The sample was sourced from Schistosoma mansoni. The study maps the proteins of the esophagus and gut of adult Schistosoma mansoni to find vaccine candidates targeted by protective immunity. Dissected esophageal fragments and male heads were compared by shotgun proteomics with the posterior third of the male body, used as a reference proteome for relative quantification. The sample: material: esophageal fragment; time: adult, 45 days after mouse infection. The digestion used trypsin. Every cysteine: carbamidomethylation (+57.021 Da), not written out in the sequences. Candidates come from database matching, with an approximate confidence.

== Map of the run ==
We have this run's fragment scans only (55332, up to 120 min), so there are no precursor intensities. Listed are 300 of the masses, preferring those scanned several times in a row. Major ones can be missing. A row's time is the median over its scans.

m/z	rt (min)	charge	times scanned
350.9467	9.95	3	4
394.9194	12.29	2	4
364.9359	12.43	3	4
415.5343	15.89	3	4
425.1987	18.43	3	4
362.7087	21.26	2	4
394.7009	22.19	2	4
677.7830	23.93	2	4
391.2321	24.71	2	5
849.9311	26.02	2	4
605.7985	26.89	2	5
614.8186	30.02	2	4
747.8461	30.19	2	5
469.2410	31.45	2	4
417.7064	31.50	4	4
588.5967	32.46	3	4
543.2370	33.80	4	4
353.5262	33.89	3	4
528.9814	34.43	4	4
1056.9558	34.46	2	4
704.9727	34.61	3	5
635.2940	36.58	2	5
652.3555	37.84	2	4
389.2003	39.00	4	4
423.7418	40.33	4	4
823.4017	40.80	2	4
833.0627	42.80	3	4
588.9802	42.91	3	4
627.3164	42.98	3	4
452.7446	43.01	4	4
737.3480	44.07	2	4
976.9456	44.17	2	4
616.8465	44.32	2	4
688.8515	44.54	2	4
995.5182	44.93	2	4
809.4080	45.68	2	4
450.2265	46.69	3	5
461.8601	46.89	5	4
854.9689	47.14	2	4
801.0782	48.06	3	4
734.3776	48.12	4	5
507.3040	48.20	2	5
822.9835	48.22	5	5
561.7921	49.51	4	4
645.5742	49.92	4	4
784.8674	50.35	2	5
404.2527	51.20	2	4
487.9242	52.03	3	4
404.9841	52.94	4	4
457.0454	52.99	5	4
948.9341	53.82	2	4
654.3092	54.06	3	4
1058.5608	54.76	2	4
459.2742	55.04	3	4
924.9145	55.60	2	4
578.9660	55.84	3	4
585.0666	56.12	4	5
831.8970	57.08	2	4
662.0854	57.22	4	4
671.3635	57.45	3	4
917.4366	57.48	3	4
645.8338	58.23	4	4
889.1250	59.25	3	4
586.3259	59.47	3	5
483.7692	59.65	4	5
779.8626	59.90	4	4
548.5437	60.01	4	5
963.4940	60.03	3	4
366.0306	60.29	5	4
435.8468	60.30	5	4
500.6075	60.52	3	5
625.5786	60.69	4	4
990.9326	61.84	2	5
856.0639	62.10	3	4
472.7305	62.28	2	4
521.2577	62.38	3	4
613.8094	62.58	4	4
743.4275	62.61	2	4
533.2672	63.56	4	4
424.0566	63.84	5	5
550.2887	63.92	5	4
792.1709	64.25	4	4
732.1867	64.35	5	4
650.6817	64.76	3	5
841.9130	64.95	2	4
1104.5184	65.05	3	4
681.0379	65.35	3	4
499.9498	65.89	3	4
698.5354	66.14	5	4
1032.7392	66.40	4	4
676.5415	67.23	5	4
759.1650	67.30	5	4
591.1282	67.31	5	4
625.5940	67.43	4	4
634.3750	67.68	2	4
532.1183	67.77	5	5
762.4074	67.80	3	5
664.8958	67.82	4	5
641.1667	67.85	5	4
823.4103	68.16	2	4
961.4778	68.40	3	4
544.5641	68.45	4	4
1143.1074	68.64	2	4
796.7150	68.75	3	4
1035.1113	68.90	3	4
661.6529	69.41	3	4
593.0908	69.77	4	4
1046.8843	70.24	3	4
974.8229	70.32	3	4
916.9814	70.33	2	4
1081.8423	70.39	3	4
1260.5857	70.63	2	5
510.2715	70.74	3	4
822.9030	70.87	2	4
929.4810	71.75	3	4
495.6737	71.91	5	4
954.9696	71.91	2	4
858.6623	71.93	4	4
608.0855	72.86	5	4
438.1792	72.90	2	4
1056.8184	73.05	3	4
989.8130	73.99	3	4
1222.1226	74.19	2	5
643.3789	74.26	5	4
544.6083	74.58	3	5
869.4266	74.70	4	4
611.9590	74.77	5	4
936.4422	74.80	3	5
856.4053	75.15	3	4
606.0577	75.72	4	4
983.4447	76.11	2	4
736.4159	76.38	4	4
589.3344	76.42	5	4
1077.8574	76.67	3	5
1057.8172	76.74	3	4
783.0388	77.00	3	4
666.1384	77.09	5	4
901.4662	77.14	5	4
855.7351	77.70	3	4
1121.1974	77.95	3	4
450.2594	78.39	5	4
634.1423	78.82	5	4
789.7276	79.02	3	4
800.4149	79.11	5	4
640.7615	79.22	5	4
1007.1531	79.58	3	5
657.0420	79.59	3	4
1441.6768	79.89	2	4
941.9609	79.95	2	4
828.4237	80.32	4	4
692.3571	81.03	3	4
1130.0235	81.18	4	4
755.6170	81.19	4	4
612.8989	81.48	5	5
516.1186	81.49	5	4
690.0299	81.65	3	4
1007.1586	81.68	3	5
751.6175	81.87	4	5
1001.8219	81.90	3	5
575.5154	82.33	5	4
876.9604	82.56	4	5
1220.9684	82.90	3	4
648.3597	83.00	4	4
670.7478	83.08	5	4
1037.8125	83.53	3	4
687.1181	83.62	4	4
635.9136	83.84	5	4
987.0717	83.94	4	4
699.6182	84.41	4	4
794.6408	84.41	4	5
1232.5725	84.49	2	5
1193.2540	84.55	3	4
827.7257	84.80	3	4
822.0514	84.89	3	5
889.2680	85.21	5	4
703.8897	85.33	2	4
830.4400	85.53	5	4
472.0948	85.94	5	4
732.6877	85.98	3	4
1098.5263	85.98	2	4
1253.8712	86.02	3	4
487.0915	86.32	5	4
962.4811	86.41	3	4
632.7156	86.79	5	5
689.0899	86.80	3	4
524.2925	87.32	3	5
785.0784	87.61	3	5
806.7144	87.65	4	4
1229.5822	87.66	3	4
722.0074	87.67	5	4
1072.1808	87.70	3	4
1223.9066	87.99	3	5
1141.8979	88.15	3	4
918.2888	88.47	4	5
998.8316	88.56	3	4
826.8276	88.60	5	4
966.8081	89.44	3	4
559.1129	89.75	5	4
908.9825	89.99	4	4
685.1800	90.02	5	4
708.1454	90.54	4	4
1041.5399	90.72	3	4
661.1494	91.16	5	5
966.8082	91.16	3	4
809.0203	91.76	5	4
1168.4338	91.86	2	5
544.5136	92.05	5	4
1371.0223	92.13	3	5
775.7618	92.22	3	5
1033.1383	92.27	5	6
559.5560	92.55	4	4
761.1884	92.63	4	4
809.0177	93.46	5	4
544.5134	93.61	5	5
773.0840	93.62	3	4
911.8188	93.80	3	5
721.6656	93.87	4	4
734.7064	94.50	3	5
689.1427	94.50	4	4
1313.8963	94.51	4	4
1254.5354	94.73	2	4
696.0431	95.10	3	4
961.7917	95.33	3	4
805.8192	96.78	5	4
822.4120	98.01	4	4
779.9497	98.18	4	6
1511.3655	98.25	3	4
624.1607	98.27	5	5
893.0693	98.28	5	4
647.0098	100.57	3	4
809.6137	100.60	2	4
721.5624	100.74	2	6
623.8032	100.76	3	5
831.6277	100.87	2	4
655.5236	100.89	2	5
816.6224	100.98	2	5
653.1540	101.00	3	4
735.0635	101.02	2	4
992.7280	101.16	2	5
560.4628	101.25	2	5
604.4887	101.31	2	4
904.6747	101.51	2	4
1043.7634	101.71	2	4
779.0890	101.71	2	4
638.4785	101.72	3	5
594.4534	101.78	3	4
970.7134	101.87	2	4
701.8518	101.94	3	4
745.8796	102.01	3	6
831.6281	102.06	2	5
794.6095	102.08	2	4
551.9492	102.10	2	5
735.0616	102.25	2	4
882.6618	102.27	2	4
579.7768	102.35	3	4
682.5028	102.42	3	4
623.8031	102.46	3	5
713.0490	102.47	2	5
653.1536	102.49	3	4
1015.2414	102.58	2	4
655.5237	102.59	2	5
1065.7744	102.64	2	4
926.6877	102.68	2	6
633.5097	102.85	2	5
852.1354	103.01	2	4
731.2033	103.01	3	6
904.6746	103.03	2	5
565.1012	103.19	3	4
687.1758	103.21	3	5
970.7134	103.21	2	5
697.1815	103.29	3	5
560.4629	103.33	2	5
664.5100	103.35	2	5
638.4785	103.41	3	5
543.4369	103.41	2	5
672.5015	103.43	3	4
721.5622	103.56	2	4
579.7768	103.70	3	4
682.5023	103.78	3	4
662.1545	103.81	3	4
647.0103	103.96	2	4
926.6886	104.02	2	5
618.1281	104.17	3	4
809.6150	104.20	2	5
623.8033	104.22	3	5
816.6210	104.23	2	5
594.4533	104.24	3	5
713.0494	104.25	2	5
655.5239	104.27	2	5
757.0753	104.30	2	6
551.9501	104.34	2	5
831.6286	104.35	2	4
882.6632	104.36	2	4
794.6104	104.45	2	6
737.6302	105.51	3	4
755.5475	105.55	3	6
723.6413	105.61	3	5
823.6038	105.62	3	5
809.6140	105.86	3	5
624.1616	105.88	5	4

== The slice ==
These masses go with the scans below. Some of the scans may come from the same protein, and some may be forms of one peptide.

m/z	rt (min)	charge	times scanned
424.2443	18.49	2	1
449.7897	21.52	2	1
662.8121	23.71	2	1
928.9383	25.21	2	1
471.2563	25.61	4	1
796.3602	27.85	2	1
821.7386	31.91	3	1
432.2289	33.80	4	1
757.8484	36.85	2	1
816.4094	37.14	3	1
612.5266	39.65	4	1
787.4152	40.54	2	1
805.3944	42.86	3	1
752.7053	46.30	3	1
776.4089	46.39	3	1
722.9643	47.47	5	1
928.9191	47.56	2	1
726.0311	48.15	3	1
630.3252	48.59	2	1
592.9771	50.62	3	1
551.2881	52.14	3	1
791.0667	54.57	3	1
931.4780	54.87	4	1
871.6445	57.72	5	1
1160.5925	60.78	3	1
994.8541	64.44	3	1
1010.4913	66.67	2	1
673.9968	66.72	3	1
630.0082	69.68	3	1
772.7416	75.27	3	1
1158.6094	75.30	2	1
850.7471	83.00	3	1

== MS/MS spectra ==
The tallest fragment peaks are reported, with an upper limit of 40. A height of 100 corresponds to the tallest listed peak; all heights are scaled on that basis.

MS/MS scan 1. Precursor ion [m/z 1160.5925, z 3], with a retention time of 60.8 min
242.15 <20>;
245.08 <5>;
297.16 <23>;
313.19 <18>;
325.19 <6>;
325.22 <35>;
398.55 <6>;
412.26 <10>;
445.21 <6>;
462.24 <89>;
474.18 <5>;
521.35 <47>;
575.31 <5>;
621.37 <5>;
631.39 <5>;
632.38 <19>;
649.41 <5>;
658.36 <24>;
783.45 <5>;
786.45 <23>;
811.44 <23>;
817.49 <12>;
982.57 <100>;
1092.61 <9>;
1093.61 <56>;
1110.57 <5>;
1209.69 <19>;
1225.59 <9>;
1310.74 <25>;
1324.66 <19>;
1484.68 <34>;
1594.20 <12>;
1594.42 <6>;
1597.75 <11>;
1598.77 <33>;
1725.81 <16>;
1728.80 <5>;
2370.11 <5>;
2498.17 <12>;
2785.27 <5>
Call: LQAVVYHPSDDVCLQTDEVTVQPVKPVPQAF, probability 0.99
Peaks accounted for: y4+ at 462.24, y6+ at 658.36, y7+ at 786.45, y9+ at 982.57, y11+ at 1209.69, y12+ at 1310.74, b2+ at 242.15, b3+ at 313.19, b4+ at 412.26, b7+ at 811.44, b10+ at 1110.57, b11+ at 1225.59, b12+ at 1324.66, b13+ at 1484.68, b14+ at 1597.75, b15+ at 1725.81, b21+ at 2370.11, b22+ at 2498.17, y4-NH3+ at 445.21, y10-NH3+ at 1093.61, a7+ at 783.45, int DE at 245.08, int PQA at 297.16, int VQP at 325.19, int PVK at 325.22, int QTDE at 474.18, int PVKPV at 521.35

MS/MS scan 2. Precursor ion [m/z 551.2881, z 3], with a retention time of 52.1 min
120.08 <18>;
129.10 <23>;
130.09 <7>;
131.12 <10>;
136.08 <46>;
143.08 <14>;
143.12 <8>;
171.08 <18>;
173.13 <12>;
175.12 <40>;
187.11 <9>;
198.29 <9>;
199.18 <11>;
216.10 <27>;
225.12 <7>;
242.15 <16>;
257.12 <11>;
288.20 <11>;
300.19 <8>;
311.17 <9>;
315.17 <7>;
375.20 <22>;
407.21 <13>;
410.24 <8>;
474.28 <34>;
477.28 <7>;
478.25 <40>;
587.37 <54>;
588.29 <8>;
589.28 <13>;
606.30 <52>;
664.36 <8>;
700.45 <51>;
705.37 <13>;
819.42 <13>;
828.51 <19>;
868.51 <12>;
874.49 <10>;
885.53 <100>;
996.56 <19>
Call: LQSVLYENVQATMR, probability 0.99
Peaks accounted for: y1+ at 175.12, y3+ at 407.21, y4+ at 478.25, y5+ at 606.30, y6+ at 705.37, y7+ at 819.42, b2+ at 242.15, y5-H2O+ at 588.29, y5-NH3+ at 589.28, b2-NH3+ at 225.12, b3-H2O+ at 311.17, b4-H2O+ at 410.24, int SVL at 300.19, int QSV at 315.17, imm Y at 136.08

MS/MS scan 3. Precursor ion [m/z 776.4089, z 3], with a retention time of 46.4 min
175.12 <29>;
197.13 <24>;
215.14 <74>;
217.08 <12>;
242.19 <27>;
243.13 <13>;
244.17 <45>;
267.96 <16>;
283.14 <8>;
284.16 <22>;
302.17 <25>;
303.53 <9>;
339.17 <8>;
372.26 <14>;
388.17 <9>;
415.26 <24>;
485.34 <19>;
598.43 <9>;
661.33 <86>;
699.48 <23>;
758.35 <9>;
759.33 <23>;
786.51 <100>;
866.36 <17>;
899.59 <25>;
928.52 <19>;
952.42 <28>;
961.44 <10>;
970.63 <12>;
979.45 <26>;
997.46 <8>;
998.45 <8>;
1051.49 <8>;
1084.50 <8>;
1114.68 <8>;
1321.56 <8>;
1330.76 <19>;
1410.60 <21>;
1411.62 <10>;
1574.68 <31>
Call: EINSSDHTISEGSAISTILKPK, probability 0.99
Peaks accounted for: y2+ at 244.17, y3+ at 372.26, y4+ at 485.34, y5+ at 598.43, y6+ at 699.48, y7+ at 786.51, y8+ at 899.59, y9+ at 970.63, y11+ at 1114.68, y13+ at 1330.76, b2+ at 243.13, b9+ at 997.46, b10+ at 1084.50, b3-H2O+ at 339.17, b8-H2O+ at 866.36, b9-H2O+ at 979.45, b14-H2O+ at 1410.60, a2+ at 215.14, int SE at 217.08, int LK at 242.19, int TIS-H2O at 284.16, int TIS at 302.17, int ISTI at 415.26

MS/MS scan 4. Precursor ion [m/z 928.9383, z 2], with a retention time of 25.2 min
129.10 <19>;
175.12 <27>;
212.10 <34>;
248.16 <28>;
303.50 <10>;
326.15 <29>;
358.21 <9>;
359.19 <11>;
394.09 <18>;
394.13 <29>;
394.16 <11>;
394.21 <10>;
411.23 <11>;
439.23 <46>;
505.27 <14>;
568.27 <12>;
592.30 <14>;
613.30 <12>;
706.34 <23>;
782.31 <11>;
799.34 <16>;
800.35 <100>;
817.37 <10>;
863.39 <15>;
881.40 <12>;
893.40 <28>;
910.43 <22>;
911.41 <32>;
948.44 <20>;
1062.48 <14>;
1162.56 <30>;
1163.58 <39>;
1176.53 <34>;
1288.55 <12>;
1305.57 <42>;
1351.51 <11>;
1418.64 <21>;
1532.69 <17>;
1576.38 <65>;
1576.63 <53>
Call: IPNNLENNNQNSEQTK, probability 0.99
Peaks accounted for: y2+ at 248.16, y4+ at 505.27, y5+ at 592.30, y6+ at 706.34, y8+ at 948.44, y9+ at 1062.48, y10+ at 1176.53, y11+ at 1305.57, y12+ at 1418.64, y13+ at 1532.69, b4+ at 439.23, y1-H2O+ at 129.10, y3-H2O+ at 358.21, y3-NH3+ at 359.19, y7-NH3+ at 817.37, y11-NH3+ at 1288.55, y15-H2O++ at 863.39, a4+ at 411.23, int PNN at 326.15, int PNNLE at 568.27

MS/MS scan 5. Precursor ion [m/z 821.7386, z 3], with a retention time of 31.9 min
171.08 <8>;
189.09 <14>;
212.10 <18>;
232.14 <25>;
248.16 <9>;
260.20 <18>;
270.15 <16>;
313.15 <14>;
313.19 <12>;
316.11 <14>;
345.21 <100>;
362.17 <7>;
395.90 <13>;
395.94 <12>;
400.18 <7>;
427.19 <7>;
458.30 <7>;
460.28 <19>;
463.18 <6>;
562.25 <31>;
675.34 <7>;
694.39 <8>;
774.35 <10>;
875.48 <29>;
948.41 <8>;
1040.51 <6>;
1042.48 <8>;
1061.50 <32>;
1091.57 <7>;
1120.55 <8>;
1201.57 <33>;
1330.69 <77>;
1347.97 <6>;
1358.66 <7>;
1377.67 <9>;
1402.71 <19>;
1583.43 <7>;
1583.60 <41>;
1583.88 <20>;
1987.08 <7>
Call: STVSSTM[Oxidation]HTLPNTSQSTQTIPTK, probability 0.90
Peaks accounted for: y2+ at 248.16, y3+ at 345.21, y4+ at 458.30, y8+ at 875.48, y13+ at 1402.71, b2+ at 189.09, b9+ at 948.41, b10+ at 1061.50, b2-H2O+ at 171.08, b3-H2O+ at 270.15, int PNT at 313.15, int PNTS at 400.18

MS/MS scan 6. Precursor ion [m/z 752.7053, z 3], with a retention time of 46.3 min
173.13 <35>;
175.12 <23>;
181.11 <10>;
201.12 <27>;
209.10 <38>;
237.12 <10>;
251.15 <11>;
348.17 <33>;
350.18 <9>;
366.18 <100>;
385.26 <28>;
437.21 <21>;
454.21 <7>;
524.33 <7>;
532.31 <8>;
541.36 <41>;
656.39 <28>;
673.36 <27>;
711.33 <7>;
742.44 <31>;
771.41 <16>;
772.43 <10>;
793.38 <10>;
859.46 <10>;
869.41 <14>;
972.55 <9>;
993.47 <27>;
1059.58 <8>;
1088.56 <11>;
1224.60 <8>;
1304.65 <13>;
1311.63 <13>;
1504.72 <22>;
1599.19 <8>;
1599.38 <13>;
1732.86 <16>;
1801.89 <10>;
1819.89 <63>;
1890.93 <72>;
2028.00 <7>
Call: DLHASGFSLSGAQVDDDRPIR, probability 0.90
Peaks accounted for: y1+ at 175.12, y3+ at 385.26, y4+ at 541.36, y5+ at 656.39, y6+ at 771.41, y16+ at 1732.86, y17+ at 1819.89, y18+ at 1890.93, y19+ at 2028.00, b3+ at 366.18, b4+ at 437.21, y4-NH3+ at 524.33, y7-NH3+ at 869.41, y11-NH3+ at 1224.60, y12-NH3+ at 1311.63, y17-H2O+ at 1801.89, b3-H2O+ at 348.17, a2+ at 201.12, int HA-CO at 181.11, int HA at 209.10, int LH at 251.15

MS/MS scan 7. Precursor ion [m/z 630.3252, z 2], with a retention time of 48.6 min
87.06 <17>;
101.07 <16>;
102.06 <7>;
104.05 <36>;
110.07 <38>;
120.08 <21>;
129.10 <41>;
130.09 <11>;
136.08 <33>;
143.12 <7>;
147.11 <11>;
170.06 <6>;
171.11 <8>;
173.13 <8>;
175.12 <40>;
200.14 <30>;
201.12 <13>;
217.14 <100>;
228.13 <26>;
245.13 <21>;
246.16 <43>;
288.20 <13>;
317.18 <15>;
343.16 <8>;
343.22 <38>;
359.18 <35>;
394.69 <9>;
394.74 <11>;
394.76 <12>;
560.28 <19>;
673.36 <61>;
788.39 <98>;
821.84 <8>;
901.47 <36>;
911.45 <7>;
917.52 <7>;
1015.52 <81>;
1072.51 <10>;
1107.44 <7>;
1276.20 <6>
Call: MINIDIQADAR, probability 0.99
Peaks accounted for: y1+ at 175.12, y2+ at 246.16, y5+ at 560.28, y6+ at 673.36, y7+ at 788.39, y8+ at 901.47, y9+ at 1015.52, b2+ at 245.13, b3+ at 359.18, a2+ at 217.14, int IN-CO at 200.14, int IN at 228.13, int NID at 343.16, imm N at 87.06, imm Q at 101.07, imm M at 104.05

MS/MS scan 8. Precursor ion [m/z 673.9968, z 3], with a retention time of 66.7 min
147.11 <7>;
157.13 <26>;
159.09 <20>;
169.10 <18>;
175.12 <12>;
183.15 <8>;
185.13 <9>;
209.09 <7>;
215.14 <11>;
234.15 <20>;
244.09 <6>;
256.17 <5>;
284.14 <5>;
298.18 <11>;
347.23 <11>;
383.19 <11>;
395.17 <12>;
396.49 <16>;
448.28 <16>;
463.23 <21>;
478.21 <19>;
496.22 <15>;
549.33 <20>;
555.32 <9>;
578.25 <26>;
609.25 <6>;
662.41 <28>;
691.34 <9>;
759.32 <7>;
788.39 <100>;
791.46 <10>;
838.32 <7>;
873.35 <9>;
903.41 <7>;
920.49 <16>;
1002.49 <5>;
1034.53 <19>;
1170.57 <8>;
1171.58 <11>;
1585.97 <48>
Call: EPWTMNNLNEELTTISK, probability 0.99
Peaks accounted for: y1+ at 147.11, y2+ at 234.15, y3+ at 347.23, y4+ at 448.28, y5+ at 549.33, y6+ at 662.41, y7+ at 791.46, y8+ at 920.49, y9+ at 1034.53, b6+ at 759.32, b7+ at 873.35, b2-H2O+ at 209.09, b3-H2O+ at 395.17, b4-H2O+ at 496.22, imm W at 159.09

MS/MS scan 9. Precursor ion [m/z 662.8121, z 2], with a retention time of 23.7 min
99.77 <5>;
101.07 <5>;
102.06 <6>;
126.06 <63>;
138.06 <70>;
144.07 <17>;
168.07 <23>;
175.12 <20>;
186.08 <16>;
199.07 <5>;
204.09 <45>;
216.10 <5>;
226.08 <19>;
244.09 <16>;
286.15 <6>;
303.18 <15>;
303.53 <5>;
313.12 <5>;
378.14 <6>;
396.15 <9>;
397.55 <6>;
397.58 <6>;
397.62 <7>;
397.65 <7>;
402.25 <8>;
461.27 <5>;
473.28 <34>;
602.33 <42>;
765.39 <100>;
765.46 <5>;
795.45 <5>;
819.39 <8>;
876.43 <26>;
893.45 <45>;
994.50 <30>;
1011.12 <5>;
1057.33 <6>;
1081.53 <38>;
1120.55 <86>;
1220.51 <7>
Call: ENSTQYEAVQR, probability 0.99
Peaks accounted for: y1+ at 175.12, y2+ at 303.18, y3+ at 402.25, y4+ at 473.28, y5+ at 602.33, y6+ at 765.39, y7+ at 893.45, y8+ at 994.50, y9+ at 1081.53, b2+ at 244.09, y2-NH3+ at 286.15, y7-NH3+ at 876.43, b2-H2O+ at 226.08, b3-H2O+ at 313.12, a1+ at 102.06, a2+ at 216.10, imm Q at 101.07

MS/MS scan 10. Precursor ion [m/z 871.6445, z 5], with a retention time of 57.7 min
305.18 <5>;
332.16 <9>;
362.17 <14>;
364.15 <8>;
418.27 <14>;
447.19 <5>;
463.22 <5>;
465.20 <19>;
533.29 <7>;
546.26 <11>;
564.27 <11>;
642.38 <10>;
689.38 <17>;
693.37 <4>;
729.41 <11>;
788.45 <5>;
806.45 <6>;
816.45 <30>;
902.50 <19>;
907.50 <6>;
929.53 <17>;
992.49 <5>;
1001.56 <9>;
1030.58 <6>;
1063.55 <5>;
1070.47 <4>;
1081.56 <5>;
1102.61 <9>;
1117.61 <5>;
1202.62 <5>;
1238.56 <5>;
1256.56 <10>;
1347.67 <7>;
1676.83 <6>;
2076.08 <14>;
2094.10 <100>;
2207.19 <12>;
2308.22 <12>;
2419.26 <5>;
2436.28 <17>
Call: TTFDVVTQSGTVHCAQSVQTIPEERPVFHTVNVGVDLTGK, probability 0.90
Peaks accounted for: y3+ at 305.18, y4+ at 418.27, y5+ at 533.29, y7+ at 689.38, y8+ at 788.45, y9+ at 902.50, y10+ at 1001.56, y11+ at 1102.61, y19+ at 2094.10, y20+ at 2207.19, y21+ at 2308.22, y22+ at 2436.28, b4+ at 465.20, b5+ at 564.27, y19-H2O+ at 2076.08, y22-NH3+ at 2419.26, b3-H2O+ at 332.16, b4-H2O+ at 447.19, b5-H2O+ at 546.26, int FDV at 362.17, int TFD at 364.15, int TFDV at 463.22
Likely interfering peptide: SVLHQQLTSSWDDSTLSSPVEGLK, charge 3, m/z 872.11; its peaks: y6+ at 642.38, y7+ at 729.41, b7+ at 806.45, y8+ at 816.45, b8+ at 907.50, y9+ at 929.53, y10+ at 1030.58, b10+ at 1081.56, y11+ at 1117.61, y13+ at 1347.67

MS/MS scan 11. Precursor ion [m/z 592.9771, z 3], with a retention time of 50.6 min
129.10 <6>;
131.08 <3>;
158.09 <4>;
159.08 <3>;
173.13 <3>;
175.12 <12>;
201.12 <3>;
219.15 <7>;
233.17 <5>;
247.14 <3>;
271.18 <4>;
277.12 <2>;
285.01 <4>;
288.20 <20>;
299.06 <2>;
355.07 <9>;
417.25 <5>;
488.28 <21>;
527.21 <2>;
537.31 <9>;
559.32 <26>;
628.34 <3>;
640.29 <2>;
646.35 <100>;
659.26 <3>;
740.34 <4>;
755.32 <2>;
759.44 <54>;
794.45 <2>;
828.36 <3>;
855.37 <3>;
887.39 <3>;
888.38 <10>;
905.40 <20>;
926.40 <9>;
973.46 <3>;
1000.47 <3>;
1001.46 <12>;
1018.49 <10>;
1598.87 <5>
Call: VFDKEDNGLISAAELR, probability 0.99
Peaks accounted for: y1+ at 175.12, y2+ at 288.20, y3+ at 417.25, y4+ at 488.28, y5+ at 559.32, y6+ at 646.35, y7+ at 759.44, b2+ at 247.14, b8+ at 905.40, b9+ at 1018.49, y1-NH3+ at 158.09, y2-NH3+ at 271.18, y6-H2O+ at 628.34, b8-H2O+ at 887.39, b8-NH3+ at 888.38, b9-H2O+ at 1000.47, b9-NH3+ at 1001.46, a2+ at 219.15, int SA-CO at 131.08, int SA at 159.08, int IS-CO at 173.13, int IS at 201.12

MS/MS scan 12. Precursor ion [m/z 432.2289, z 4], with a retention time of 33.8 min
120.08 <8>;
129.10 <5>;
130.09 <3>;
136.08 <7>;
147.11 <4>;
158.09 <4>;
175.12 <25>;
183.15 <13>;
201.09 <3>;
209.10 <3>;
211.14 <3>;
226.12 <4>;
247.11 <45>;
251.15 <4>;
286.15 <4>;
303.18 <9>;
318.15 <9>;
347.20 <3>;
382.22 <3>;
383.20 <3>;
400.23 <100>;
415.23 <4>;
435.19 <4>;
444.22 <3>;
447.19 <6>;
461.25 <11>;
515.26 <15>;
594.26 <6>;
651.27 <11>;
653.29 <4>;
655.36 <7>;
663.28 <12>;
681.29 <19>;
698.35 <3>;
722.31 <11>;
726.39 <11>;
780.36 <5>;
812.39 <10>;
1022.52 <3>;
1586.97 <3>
Call: NEIHPIPLNADHEVK, probability 0.90
Peaks accounted for: y1+ at 147.11, y6+ at 698.35, y7+ at 812.39, y9+ at 1022.52, y1-H2O+ at 129.10, y1-NH3+ at 130.09
Likely interfering peptide: DRYTDALNATR, charge 3, m/z 432.55; its peaks: y1+ at 175.12, y3+ at 347.20, y4+ at 461.25, b5+ at 651.27, b6+ at 722.31

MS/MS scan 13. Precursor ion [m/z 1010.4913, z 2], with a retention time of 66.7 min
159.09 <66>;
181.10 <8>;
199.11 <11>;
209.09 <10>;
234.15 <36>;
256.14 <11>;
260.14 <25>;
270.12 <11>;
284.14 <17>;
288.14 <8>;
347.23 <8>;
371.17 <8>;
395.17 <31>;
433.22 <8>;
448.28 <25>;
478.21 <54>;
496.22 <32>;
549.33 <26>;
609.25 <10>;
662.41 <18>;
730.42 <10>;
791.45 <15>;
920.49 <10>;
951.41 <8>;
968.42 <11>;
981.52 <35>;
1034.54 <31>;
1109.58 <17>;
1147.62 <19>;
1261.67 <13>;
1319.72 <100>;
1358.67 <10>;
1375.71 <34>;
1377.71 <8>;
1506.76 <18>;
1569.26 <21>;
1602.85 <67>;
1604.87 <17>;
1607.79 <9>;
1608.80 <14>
Same neutral mass as scan 8, in a different charge state and at about the same time. The peaks in common include that scan's y2+, y3+, y4+, y5+, y6+, y7+, y8+ and y9+.
Call: EPWTMNNLNEELTTISK, probability 0.99
Peaks accounted for: y2+ at 234.15, y3+ at 347.23, y4+ at 448.28, y5+ at 549.33, y6+ at 662.41, y7+ at 791.45, y8+ at 920.49, y9+ at 1034.54, y10+ at 1147.62, y11+ at 1261.67, y12+ at 1375.71, y13+ at 1506.76, y14+ at 1607.79, y12-NH3+ at 1358.67, b2-H2O+ at 209.09, b3-H2O+ at 395.17, b4-H2O+ at 496.22, b8-H2O+ at 968.42, a2+ at 199.11, int PW-CO at 256.14, int WT-CO at 260.14, int WT-H2O at 270.12, int PW at 284.14, int WT at 288.14, imm W at 159.09, y14+ isotope at 1608.80
Likely interfering peptide: GGAIADNPSGGGWSSLPWPIQGGHALINGSR, charge 3, m/z 1010.51; its peaks: y4+ at 433.22, y7+ at 730.42, y10+ at 981.52, y11+ at 1109.58, y13+ at 1319.72, y15+ at 1602.85

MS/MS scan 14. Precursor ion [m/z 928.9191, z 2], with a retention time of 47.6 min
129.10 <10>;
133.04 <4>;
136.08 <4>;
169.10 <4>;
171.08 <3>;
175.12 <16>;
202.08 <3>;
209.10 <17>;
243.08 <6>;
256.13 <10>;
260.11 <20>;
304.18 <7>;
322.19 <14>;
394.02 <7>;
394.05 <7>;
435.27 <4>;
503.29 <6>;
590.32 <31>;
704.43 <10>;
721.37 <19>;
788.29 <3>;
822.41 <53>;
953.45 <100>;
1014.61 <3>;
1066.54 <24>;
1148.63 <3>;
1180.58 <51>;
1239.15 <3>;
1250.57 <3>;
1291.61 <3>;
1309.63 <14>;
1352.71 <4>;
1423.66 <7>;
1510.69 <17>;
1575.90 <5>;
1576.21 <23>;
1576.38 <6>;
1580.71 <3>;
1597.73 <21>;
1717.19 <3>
Call: VCSSNENLMTMSTNIR, probability 0.99
Peaks accounted for: y1+ at 175.12, y4+ at 503.29, y5+ at 590.32, y6+ at 721.37, y7+ at 822.41, y8+ at 953.45, y9+ at 1066.54, y10+ at 1180.58, y11+ at 1309.63, y12+ at 1423.66, y13+ at 1510.69, y14+ at 1597.73, b2+ at 260.11, y11-H2O+ at 1291.61, y14-NH3+ at 1580.71, int SN at 202.08, imm C(cam) at 133.04
Likely interfering peptide: HAIIAGFGSDGKPLYIAK, charge 2, m/z 929.52; its peaks: b2+ at 209.10, b3+ at 322.19, b4+ at 435.27, y6+ at 704.43, y11+ at 1148.63

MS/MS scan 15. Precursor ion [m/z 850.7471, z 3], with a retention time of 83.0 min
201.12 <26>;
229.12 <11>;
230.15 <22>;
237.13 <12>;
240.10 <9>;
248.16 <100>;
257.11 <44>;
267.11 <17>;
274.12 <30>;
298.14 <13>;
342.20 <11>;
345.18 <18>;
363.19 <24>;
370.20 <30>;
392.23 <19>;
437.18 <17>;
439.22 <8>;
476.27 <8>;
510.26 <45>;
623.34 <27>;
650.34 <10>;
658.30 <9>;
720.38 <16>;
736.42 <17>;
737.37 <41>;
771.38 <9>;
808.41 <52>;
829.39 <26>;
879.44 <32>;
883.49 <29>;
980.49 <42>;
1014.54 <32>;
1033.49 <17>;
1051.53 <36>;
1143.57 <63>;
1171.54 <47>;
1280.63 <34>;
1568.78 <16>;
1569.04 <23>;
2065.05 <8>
Call: [Acetyl]-VDLSEKDLNDVHEMFLLFDTK, probability 0.90
Peaks accounted for: y2+ at 248.16, y3+ at 363.19, y4+ at 510.26, y5+ at 623.34, y6+ at 736.42, y7+ at 883.49, y8+ at 1014.54, y9+ at 1143.57, y10+ at 1280.63, b2+ at 257.11, b3+ at 370.20, b7+ at 829.39, b10+ at 1171.54, y2-H2O+ at 230.15, y3-H2O+ at 345.18, b4-H2O+ at 439.22, a2+ at 229.12, a3+ at 342.20, int LS at 201.12, int VH at 237.13, int HE at 267.11
Likely interfering peptide: LCYVALDFEQEMATAASSSSLEK, charge 3, m/z 850.73; its peaks: b2+ at 274.12, b3+ at 437.18, y4+ at 476.27, y6+ at 650.34, b6+ at 720.38, y7+ at 737.37, y8+ at 808.41, y9+ at 879.44, y10+ at 980.49

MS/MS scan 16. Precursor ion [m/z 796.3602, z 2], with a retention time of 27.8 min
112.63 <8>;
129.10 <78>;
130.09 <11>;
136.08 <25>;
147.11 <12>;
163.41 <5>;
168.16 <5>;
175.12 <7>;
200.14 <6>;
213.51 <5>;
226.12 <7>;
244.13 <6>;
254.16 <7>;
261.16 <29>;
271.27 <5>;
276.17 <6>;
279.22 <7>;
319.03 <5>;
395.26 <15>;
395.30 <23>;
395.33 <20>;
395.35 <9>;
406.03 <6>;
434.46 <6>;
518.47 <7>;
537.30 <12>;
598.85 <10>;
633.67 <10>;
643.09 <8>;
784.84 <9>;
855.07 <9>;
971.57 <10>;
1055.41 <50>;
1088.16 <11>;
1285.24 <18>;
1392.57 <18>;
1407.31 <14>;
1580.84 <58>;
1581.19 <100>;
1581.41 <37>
Call: KATYDCSNDYLNK, probability 0.90
Peaks accounted for: y1+ at 147.11, y2+ at 261.16, y4+ at 537.30, y11+ at 1392.57, b2+ at 200.14, b9+ at 1055.41, y1-H2O+ at 129.10, y1-NH3+ at 130.09, y2-NH3+ at 244.13, imm Y at 136.08

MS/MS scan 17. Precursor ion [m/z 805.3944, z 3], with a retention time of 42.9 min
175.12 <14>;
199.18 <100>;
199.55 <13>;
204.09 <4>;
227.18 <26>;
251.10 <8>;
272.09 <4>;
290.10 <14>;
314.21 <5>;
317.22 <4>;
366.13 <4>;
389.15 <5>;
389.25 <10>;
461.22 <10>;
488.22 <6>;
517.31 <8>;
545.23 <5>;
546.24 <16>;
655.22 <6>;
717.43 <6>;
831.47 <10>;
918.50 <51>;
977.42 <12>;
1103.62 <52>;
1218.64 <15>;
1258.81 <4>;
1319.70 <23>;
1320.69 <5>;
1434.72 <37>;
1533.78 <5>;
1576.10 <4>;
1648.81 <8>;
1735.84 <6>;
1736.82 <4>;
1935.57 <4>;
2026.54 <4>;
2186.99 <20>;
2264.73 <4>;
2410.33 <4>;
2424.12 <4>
Call: LISSDYSDVDTDGKSNSLQTIR, probability 0.99
Peaks accounted for: y1+ at 175.12, y3+ at 389.25, y4+ at 517.31, y6+ at 717.43, y7+ at 831.47, y8+ at 918.50, y10+ at 1103.62, y11+ at 1218.64, y12+ at 1319.70, y13+ at 1434.72, y14+ at 1533.78, y15+ at 1648.81, y16+ at 1735.84, b2+ at 227.18, b3+ at 314.21, a2+ at 199.18, int YS at 251.10, int SSD-H2O at 272.09, int SSD at 290.10, int SDY at 366.13

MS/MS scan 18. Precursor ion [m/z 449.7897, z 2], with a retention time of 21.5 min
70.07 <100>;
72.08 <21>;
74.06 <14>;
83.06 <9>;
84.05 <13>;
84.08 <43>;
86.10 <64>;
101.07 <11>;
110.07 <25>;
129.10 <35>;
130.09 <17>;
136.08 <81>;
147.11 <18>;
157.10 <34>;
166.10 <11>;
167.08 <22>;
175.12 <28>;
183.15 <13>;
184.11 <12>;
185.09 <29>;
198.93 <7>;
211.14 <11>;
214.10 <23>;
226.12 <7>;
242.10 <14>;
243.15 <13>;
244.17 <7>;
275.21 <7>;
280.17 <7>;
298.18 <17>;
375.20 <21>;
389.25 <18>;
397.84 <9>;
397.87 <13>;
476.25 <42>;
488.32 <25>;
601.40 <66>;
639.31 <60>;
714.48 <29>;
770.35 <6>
Call: SPLLVNKK, probability 0.99
Peaks accounted for: y1+ at 147.11, y2+ at 275.21, y3+ at 389.25, y4+ at 488.32, y5+ at 601.40, y6+ at 714.48, b2+ at 185.09, b3+ at 298.18, y1-H2O+ at 129.10, y1-NH3+ at 130.09, b2-H2O+ at 167.08, b3-H2O+ at 280.17, a2+ at 157.10, int PL-CO at 183.15, int PL at 211.14, int NK at 243.15, imm P at 70.07, imm V at 72.08, imm K-NH3 at 84.08, imm L/I at 86.10
Likely interfering peptide: QMYTAER, charge 2, m/z 449.71; its peaks: y1+ at 175.12, y3+ at 375.20, y4+ at 476.25, y5+ at 639.31, y6+ at 770.35

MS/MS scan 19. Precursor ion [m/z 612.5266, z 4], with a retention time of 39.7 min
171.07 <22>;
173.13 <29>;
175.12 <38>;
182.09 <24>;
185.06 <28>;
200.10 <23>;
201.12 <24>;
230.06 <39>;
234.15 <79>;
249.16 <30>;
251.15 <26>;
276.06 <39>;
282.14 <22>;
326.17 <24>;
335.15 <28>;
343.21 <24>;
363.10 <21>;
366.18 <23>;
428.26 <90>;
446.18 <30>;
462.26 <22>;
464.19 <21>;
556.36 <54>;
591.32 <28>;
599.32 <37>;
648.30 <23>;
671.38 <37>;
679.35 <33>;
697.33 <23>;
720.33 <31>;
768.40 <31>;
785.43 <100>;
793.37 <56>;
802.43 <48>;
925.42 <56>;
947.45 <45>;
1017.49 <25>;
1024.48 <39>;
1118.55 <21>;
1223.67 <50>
Call: CDSTDLGVQTDHTMSTVHLDSK, probability 0.90
Peaks accounted for: y2+ at 234.15, y4+ at 462.26, y5+ at 599.32, y10+ at 1118.55, b2+ at 276.06, b3+ at 363.10

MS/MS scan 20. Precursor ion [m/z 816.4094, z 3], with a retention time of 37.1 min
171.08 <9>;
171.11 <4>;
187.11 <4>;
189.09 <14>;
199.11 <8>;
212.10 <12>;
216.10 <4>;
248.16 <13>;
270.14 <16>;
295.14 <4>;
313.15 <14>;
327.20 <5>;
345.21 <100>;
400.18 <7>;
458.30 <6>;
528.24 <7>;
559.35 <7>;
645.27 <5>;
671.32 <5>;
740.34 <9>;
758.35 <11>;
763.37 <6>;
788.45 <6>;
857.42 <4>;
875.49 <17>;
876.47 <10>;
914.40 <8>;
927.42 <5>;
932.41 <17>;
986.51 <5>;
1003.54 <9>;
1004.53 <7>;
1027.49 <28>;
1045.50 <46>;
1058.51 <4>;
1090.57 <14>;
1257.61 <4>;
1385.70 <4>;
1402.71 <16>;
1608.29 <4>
Relative to scan 5, this peptide measures about 15.99 Da lighter. Recurring here: that scan's b2+, y2+, y3+, y4+, y8+ and y13+. Shifted by that mass: scan 5's b9+ to 932.41, b10+ to 1045.50.
Call: STVSSTMHTLPNTSQSTQTIPTK, probability 0.99
Peaks accounted for: y2+ at 248.16, y3+ at 345.21, y4+ at 458.30, y5+ at 559.35, y7+ at 788.45, y8+ at 875.49, y9+ at 1003.54, y10+ at 1090.57, y13+ at 1402.71, b2+ at 189.09, b9+ at 932.41, b10+ at 1045.50, y3-H2O+ at 327.20, y9-NH3+ at 986.51, y13-NH3+ at 1385.70, b2-H2O+ at 171.08, b3-H2O+ at 270.14, b9-H2O+ at 914.40, b10-H2O+ at 1027.49, int PT-CO at 171.11, int VS at 187.11, int PT at 199.11, int PN at 212.10, int NT at 216.10, int PNT-H2O at 295.14, int PNT at 313.15, int PNTS at 400.18, int PNTSQ at 528.24

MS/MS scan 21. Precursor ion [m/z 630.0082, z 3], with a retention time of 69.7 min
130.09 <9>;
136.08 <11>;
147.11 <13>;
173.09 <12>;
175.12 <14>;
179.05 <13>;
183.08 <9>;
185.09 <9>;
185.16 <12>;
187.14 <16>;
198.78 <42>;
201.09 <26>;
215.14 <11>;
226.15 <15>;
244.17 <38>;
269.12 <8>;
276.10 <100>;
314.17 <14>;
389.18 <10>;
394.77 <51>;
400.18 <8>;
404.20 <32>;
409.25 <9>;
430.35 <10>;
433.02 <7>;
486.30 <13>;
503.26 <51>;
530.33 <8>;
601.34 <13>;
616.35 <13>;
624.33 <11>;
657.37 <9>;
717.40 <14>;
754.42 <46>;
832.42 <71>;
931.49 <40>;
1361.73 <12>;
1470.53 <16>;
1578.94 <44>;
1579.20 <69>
Call: EALLGGTTTIVDTIVCPK, probability 0.99
Peaks accounted for: y1+ at 147.11, y2+ at 244.17, y3+ at 404.20, y4+ at 503.26, y5+ at 616.35, y6+ at 717.40, y7+ at 832.42, y8+ at 931.49, b2+ at 201.09, b3+ at 314.17, y1-NH3+ at 130.09, y2-H2O+ at 226.15, b2-H2O+ at 183.08, b4-H2O+ at 409.25, a2+ at 173.09, prec-NH3+++ at 624.33

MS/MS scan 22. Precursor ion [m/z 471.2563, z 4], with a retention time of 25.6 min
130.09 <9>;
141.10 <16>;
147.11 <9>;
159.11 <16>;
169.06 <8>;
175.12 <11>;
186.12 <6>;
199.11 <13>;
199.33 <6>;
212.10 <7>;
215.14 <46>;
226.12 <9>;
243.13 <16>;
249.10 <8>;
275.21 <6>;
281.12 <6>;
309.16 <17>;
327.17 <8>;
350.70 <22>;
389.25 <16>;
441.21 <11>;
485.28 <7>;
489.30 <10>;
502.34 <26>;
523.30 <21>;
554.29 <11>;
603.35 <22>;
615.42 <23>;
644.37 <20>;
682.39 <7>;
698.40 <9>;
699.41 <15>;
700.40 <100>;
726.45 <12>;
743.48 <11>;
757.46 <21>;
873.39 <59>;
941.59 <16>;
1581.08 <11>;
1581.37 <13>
Call: EGSVQHTPTTTQLINKK, probability 0.90
Peaks accounted for: y1+ at 147.11, y2+ at 275.21, y3+ at 389.25, y4+ at 502.34, y5+ at 615.42, y6+ at 743.48, y1-NH3+ at 130.09, y6-NH3+ at 726.45, y12-H2O++ at 682.39, b2-H2O+ at 169.06

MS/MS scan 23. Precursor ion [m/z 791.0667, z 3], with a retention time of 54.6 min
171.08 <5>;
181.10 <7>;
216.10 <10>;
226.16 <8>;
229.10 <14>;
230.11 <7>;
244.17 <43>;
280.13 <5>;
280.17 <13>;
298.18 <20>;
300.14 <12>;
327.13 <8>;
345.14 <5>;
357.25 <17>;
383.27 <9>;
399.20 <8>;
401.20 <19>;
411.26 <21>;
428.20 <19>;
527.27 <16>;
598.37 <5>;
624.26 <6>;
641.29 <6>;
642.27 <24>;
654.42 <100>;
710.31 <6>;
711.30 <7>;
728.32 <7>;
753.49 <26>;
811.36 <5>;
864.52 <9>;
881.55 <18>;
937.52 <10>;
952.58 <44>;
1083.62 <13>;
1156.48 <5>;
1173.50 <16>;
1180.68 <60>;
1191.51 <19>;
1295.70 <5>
Call: QSVENTSTQTDPMAQVPTVLPK, probability 0.90
Peaks accounted for: y2+ at 244.17, y3+ at 357.25, y6+ at 654.42, y7+ at 753.49, y8+ at 881.55, y9+ at 952.58, y10+ at 1083.62, y11+ at 1180.68, y12+ at 1295.70, b2+ at 216.10, b11+ at 1191.51, y2-H2O+ at 226.16, y8-NH3+ at 864.52, b6-H2O+ at 641.29, b6-NH3+ at 642.27, b7-H2O+ at 728.32, b11-H2O+ at 1173.50, int PM at 229.10, int TQ at 230.11, int VPT-H2O at 280.17, int VPT at 298.18, int PMA at 300.14, int ENT-H2O at 327.13, int ENT at 345.14, int PTVL at 411.26, int PMAQ at 428.20, int PMAQV at 527.27

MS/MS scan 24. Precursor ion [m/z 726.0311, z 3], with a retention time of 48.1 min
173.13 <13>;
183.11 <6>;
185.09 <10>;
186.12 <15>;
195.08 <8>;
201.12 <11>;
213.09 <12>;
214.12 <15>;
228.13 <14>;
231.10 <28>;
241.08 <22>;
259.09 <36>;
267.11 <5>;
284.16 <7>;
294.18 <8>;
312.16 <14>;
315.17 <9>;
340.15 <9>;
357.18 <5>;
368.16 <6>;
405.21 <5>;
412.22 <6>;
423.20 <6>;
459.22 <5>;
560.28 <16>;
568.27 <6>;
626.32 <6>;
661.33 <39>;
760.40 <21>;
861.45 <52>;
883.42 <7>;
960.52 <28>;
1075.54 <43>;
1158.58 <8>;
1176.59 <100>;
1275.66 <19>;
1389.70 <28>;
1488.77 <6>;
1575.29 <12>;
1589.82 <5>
Call: EEVQTTVNVTDVTVTHEFK, probability 0.99
Peaks accounted for: y2+ at 294.18, y4+ at 560.28, y5+ at 661.33, y6+ at 760.40, y7+ at 861.45, y8+ at 960.52, y9+ at 1075.54, y10+ at 1176.59, y11+ at 1275.66, y12+ at 1389.70, y13+ at 1488.77, y14+ at 1589.82, b2+ at 259.09, y3-H2O+ at 405.21, y10-H2O+ at 1158.58, b2-H2O+ at 241.08, b3-H2O+ at 340.15, b8-H2O+ at 883.42, a2+ at 231.10, int TV-CO at 173.13, int TV-H2O at 183.11, int VN-CO at 186.12, int TV at 201.12, int VN at 214.12, int VQ at 228.13, int HE at 267.11, int TVN at 315.17, int EVQ at 357.18, int THE at 368.16

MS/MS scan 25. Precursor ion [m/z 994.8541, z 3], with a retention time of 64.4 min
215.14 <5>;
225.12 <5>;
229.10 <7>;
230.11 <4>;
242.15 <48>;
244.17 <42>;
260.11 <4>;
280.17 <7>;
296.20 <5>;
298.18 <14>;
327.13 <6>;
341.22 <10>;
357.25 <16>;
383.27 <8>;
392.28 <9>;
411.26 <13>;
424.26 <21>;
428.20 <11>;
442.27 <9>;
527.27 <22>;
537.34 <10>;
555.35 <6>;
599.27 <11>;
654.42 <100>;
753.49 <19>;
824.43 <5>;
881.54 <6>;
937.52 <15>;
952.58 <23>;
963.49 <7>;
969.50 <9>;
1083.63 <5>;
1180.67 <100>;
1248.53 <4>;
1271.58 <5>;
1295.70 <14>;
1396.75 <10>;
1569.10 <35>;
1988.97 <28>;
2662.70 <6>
Compared with scan 23, this peptide measures about 611.36 Da heavier. Recurring here: scan 23's y3+, y6+, y7+, y8+, y9+, y10+, y11+ and y12+.
Call: LQVTIGQSVENTSTQTDPMAQVPTVLPK, probability 0.99
Peaks accounted for: y2+ at 244.17, y3+ at 357.25, y6+ at 654.42, y7+ at 753.49, y8+ at 881.54, y9+ at 952.58, y10+ at 1083.63, y11+ at 1180.67, y12+ at 1295.70, y13+ at 1396.75, b2+ at 242.15, b3+ at 341.22, b4+ at 442.27, b5+ at 555.35, b2-NH3+ at 225.12, b4-H2O+ at 424.26, b5-H2O+ at 537.34, int TI at 215.14, int PM at 229.10, int TQ at 230.11, int VPT-H2O at 280.17, int VPT at 298.18, int PTVL at 411.26, int PMAQ at 428.20, int PMAQV at 527.27

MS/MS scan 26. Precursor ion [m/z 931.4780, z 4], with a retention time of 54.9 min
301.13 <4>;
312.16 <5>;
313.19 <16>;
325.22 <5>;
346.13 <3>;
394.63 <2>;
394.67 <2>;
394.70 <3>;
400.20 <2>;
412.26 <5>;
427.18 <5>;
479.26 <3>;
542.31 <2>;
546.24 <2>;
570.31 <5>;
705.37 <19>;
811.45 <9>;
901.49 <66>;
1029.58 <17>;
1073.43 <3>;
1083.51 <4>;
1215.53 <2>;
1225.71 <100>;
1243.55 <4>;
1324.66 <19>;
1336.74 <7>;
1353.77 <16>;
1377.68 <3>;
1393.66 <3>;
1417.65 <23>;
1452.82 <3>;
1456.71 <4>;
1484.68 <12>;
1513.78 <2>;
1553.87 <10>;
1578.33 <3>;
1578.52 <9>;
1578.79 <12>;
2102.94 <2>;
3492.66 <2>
Compared with scan 1, the neutral mass is about 243.13 Da heavier. Recurring here: that scan's b3+, b4+, b7+, b12+ and b13+. Moved by the same mass: that scan's y4+ to 705.37 (y6+ here), y6+ to 901.49 (y8+ here), y7+ to 1029.58 (y9+ here), y9+ to 1225.71 (y11+ here), y11+ to 1452.82 (y13+ here).
Call: LQAVVYHPSDDVCLQTDEVTVQPVKPVPQAFSR, probability 0.90
Peaks accounted for: y6+ at 705.37, y8+ at 901.49, y9+ at 1029.58, y11+ at 1225.71, y12+ at 1353.77, y13+ at 1452.82, y14+ at 1553.87, y26++ at 1456.71, b3+ at 313.19, b4+ at 412.26, b7+ at 811.45, b12+ at 1324.66, b13+ at 1484.68, y12-NH3+ at 1336.74, int YH at 301.13, int PVK at 325.22, int TDE at 346.13, int VYH at 400.20

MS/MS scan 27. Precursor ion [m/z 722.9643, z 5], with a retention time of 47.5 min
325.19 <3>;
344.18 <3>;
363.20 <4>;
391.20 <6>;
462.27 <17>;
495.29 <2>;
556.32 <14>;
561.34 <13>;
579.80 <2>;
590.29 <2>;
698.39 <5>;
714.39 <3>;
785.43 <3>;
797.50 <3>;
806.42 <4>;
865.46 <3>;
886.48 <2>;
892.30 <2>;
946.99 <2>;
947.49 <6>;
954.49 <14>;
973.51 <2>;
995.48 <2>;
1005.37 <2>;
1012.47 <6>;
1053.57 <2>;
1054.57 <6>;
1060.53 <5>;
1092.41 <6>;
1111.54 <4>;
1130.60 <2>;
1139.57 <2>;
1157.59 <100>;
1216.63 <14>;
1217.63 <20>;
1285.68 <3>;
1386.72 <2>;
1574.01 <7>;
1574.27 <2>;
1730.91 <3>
Call: LTQTALVHYTDVSCQYTELTKPSSTSHVVTSR via the M+1 peak, probability 0.90
Peaks accounted for: y3+ at 363.20, y4+ at 462.27, y5+ at 561.34, y6+ at 698.39, y7+ at 785.43, y8+ at 886.48, y9+ at 973.51, y10+ at 1060.53, y11+ at 1157.59, y12+ at 1285.68, y13+ at 1386.72, y16++ at 865.46, y17++ at 946.99, y11-H2O+ at 1139.57, y15-NH3++ at 806.42, b3-H2O+ at 325.19, int TEL at 344.18, y17++ isotope at 947.49

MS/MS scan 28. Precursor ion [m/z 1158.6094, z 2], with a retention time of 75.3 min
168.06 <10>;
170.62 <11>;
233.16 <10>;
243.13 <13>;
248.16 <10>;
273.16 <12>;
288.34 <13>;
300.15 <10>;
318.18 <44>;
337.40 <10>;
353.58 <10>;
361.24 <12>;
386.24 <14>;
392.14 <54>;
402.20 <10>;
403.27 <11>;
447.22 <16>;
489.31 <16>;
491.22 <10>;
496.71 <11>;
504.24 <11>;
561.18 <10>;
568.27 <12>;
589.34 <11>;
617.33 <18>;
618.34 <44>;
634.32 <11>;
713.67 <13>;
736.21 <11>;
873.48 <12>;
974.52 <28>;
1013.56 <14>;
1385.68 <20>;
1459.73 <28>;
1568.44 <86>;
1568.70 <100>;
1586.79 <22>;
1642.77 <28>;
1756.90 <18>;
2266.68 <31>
Call: IGFIEGIQENQINEIEQLTK, probability 0.90
Peaks accounted for: y2+ at 248.16, y3+ at 361.24, y4+ at 489.31, y5+ at 618.34, y8+ at 974.52, y13+ at 1586.79, y15+ at 1756.90, b3+ at 318.18, b6+ at 617.33, a6+ at 589.34, int IEG at 300.15, int GFIE at 447.22

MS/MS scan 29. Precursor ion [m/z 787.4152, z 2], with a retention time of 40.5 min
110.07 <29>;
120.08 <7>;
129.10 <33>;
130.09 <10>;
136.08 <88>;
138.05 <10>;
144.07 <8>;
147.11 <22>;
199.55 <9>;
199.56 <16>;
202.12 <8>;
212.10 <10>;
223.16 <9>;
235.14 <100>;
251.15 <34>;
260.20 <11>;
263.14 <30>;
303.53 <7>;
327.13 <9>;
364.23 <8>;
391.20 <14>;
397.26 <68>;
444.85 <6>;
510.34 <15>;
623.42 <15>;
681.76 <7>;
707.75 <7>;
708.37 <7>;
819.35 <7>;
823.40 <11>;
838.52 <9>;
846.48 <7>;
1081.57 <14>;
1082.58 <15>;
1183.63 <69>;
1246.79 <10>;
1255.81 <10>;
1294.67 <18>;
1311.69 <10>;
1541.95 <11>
Call: YVQTDESQLIHIK, probability 0.99
Peaks accounted for: y1+ at 147.11, y2+ at 260.20, y3+ at 397.26, y4+ at 510.34, y5+ at 623.42, y7+ at 838.52, y9+ at 1082.58, y10+ at 1183.63, y11+ at 1311.69, b2+ at 263.14, b3+ at 391.20, y1-H2O+ at 129.10, y1-NH3+ at 130.09, y11-NH3+ at 1294.67, a2+ at 235.14, int IH-CO at 223.16, int IH at 251.15, int LIH at 364.23, imm H at 110.07, imm Y at 136.08

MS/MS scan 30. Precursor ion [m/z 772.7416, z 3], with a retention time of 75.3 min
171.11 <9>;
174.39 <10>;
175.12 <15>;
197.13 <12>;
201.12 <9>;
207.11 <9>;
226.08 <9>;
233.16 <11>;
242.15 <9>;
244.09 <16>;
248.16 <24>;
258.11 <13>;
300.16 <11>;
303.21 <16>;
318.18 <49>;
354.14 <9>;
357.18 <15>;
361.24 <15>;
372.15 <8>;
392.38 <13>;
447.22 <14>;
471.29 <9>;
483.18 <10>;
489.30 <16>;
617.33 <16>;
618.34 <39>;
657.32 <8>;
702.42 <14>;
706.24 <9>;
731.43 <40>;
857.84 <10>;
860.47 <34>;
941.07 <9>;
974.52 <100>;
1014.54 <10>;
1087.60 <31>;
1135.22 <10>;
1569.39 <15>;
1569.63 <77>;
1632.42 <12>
Same neutral mass as scan 28, in a different charge state and at about the same time. Recurring here: scan 28's b3+, b6+, y2+, y3+, y4+, y5+ and y8+.
Call: IGFIEGIQENQINEIEQLTK, probability 0.99
Peaks accounted for: y2+ at 248.16, y3+ at 361.24, y4+ at 489.30, y5+ at 618.34, y6+ at 731.43, y7+ at 860.47, y8+ at 974.52, y9+ at 1087.60, b2+ at 171.11, b3+ at 318.18, b6+ at 617.33, y4-H2O+ at 471.29, int EN-H2O at 226.08, int IQ at 242.15, int EN at 244.09, int QE at 258.11, int IEG at 300.16, int QEN-H2O at 354.14, int INE at 357.18, int QEN at 372.15, int GFIE at 447.22

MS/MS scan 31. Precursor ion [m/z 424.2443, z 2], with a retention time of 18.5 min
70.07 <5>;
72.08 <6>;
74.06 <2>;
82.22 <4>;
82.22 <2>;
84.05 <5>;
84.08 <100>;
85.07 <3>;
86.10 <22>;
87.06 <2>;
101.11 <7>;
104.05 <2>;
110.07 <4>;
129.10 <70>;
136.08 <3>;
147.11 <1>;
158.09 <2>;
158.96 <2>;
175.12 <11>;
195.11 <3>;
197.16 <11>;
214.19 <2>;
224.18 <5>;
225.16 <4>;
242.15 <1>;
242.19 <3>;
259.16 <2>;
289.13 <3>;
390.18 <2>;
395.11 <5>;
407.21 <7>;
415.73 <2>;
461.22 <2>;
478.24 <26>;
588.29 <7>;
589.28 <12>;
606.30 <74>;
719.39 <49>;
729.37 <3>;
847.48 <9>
Call: KLQATMR, probability 0.99
Peaks accounted for: y1+ at 175.12, y3+ at 407.21, y4+ at 478.24, y5+ at 606.30, y6+ at 719.39, b2+ at 242.19, y1-NH3+ at 158.09, y2-NH3+ at 289.13, y3-NH3+ at 390.18, y4-NH3+ at 461.22, y5-H2O+ at 588.29, y5-NH3+ at 589.28, b2-H2O+ at 224.18, b2-NH3+ at 225.16, a1+ at 101.11, a2+ at 214.19, prec-NH3++ at 415.73, prec+ at 847.48, int LQ at 242.15, imm T at 74.06, imm Q-NH3 at 84.05, imm K-NH3 at 84.08, imm L/I at 86.10, imm M at 104.05

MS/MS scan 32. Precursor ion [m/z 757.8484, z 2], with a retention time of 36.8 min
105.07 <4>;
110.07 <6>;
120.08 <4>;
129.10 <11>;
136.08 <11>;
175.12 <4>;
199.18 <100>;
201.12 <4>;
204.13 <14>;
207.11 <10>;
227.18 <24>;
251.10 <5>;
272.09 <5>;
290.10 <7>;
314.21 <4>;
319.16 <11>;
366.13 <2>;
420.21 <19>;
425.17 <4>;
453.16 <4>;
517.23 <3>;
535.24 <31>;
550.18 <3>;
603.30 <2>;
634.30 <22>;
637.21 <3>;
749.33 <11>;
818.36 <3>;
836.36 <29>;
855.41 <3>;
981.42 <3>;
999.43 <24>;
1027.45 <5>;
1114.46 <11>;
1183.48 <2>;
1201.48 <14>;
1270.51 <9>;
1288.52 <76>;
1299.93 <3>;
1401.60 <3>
Compared with scan 17, this peptide measures about 899.48 Da lighter. Recurring here: that scan's b2+ and b3+. Moved by the same mass: scan 17's y10+ to 204.13 (y2+ here), y11+ to 319.16 (y3+ here), y12+ to 420.21 (y4+ here), y13+ to 535.24 (y5+ here), y14+ to 634.30 (y6+ here).
Call: LISSDYSDVDTDGK, probability 0.99
Peaks accounted for: y2+ at 204.13, y3+ at 319.16, y4+ at 420.21, y5+ at 535.24, y6+ at 634.30, y7+ at 749.33, y8+ at 836.36, y9+ at 999.43, y10+ at 1114.46, y11+ at 1201.48, y12+ at 1288.52, y13+ at 1401.60, b2+ at 227.18, b3+ at 314.21, y1-H2O+ at 129.10, y5-H2O+ at 517.23, y8-H2O+ at 818.36, y9-H2O+ at 981.42, y11-H2O+ at 1183.48, y12-H2O+ at 1270.51, a2+ at 199.18, int IS at 201.12, int YS at 251.10, int SSD-H2O at 272.09, int SSD at 290.10, int SDY at 366.13, int SSDY at 453.16, imm Y at 136.08

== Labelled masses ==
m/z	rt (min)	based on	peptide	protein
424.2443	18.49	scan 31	KLQATMR	Protein CASC3 (A0A5K4F2I5)
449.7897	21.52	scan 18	SPLLVNKK	Protein CASC3 (A0A5K4F2I5)
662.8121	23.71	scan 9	ENSTQYEAVQR	Protein CASC3 (A0A5K4F2I5)
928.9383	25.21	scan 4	IPNNLENNNQNSEQTK	dihydropyrimidinase (A0A3Q0KUM2)
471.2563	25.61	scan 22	EGSVQHTPTTTQLINKK	Protein CASC3 (A0A5K4F2I5)
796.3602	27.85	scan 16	KATYDCSNDYLNK	dihydropyrimidinase (A0A3Q0KUM2)
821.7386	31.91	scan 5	STVSSTM[Oxidation]HTLPNTSQSTQTIPTK	Protein CASC3 (A0A5K4F2I5)
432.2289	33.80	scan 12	NEIHPIPLNADHEVK	dihydropyrimidinase (A0A3Q0KUM2)
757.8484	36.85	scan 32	LISSDYSDVDTDGK	dihydropyrimidinase (A0A3Q0KUM2)
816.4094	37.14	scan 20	STVSSTMHTLPNTSQSTQTIPTK	Protein CASC3 (A0A5K4F2I5)
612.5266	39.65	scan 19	CDSTDLGVQTDHTMSTVHLDSK	Protein CASC3 (A0A5K4F2I5)
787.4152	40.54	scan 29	YVQTDESQLIHIK	Protein CASC3 (A0A5K4F2I5)
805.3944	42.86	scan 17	LISSDYSDVDTDGKSNSLQTIR	dihydropyrimidinase (A0A3Q0KUM2)
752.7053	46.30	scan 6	DLHASGFSLSGAQVDDDRPIR	dihydropyrimidinase (A0A3Q0KUM2)
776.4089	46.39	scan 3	EINSSDHTISEGSAISTILKPK	dihydropyrimidinase (A0A3Q0KUM2)
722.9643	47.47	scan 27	LTQTALVHYTDVSCQYTELTKPSSTSHVVTSR via the M+1 peak	Protein CASC3 (A0A5K4F2I5)
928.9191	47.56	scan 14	VCSSNENLMTMSTNIR	dihydropyrimidinase (A0A3Q0KUM2)
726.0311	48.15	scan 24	EEVQTTVNVTDVTVTHEFK	Protein CASC3 (A0A5K4F2I5)
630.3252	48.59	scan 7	MINIDIQADAR	Protein CASC3 (A0A5K4F2I5)
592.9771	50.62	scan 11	VFDKEDNGLISAAELR	Essential myosin light chain (Q26572)
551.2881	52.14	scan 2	LQSVLYENVQATMR	Protein CASC3 (A0A5K4F2I5)
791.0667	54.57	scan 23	QSVENTSTQTDPMAQVPTVLPK	Protein CASC3 (A0A5K4F2I5)
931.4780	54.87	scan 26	LQAVVYHPSDDVCLQTDEVTVQPVKPVPQAFSR	Protein CASC3 (A0A5K4F2I5)
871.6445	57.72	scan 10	TTFDVVTQSGTVHCAQSVQTIPEERPVFHTVNVGVDLTGK	Protein CASC3 (A0A5K4F2I5)
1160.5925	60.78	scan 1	LQAVVYHPSDDVCLQTDEVTVQPVKPVPQAF	Protein CASC3 (A0A5K4F2I5)
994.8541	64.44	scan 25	LQVTIGQSVENTSTQTDPMAQVPTVLPK	Protein CASC3 (A0A5K4F2I5)
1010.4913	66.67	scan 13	EPWTMNNLNEELTTISK	dihydropyrimidinase (A0A3Q0KUM2)
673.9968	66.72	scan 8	EPWTMNNLNEELTTISK	dihydropyrimidinase (A0A3Q0KUM2)
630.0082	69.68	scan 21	EALLGGTTTIVDTIVCPK	dihydropyrimidinase (A0A3Q0KUM2)
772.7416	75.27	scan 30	IGFIEGIQENQINEIEQLTK	dihydropyrimidinase (A0A3Q0KUM2)
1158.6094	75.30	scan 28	IGFIEGIQENQINEIEQLTK	dihydropyrimidinase (A0A3Q0KUM2)
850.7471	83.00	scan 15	[Acetyl]-VDLSEKDLNDVHEMFLLFDTK	Essential myosin light chain (Q26572)

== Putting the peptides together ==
- Scans 1, 2, 5, 7, 9, 10, 18, 19, 20, 22, 23, 24, 25, 26, 27, 29 and 31: 16 peptides of Protein CASC3 (A0A5K4F2I5). These scans cover residues 15-104, 174-180, 683-699, 791-801, 803-813, 820-832, 856-874, 959-991, 1663-1685 and 1957-2010 of its 3112 residues.
- Scans 3, 4, 6, 8, 12, 13, 14, 16, 17, 21, 28, 30 and 32: 11 peptides of dihydropyrimidinase (A0A3Q0KUM2). These scans cover residues 26-62, 143-160, 188-207, 258-270, 353-374, 515-563 and 570-590 of its 606 residues.
- Scans 11 and 15: 2 peptides of Essential myosin light chain (Q26572). These scans cover residues 2-22 and 91-106 of its 146 residues.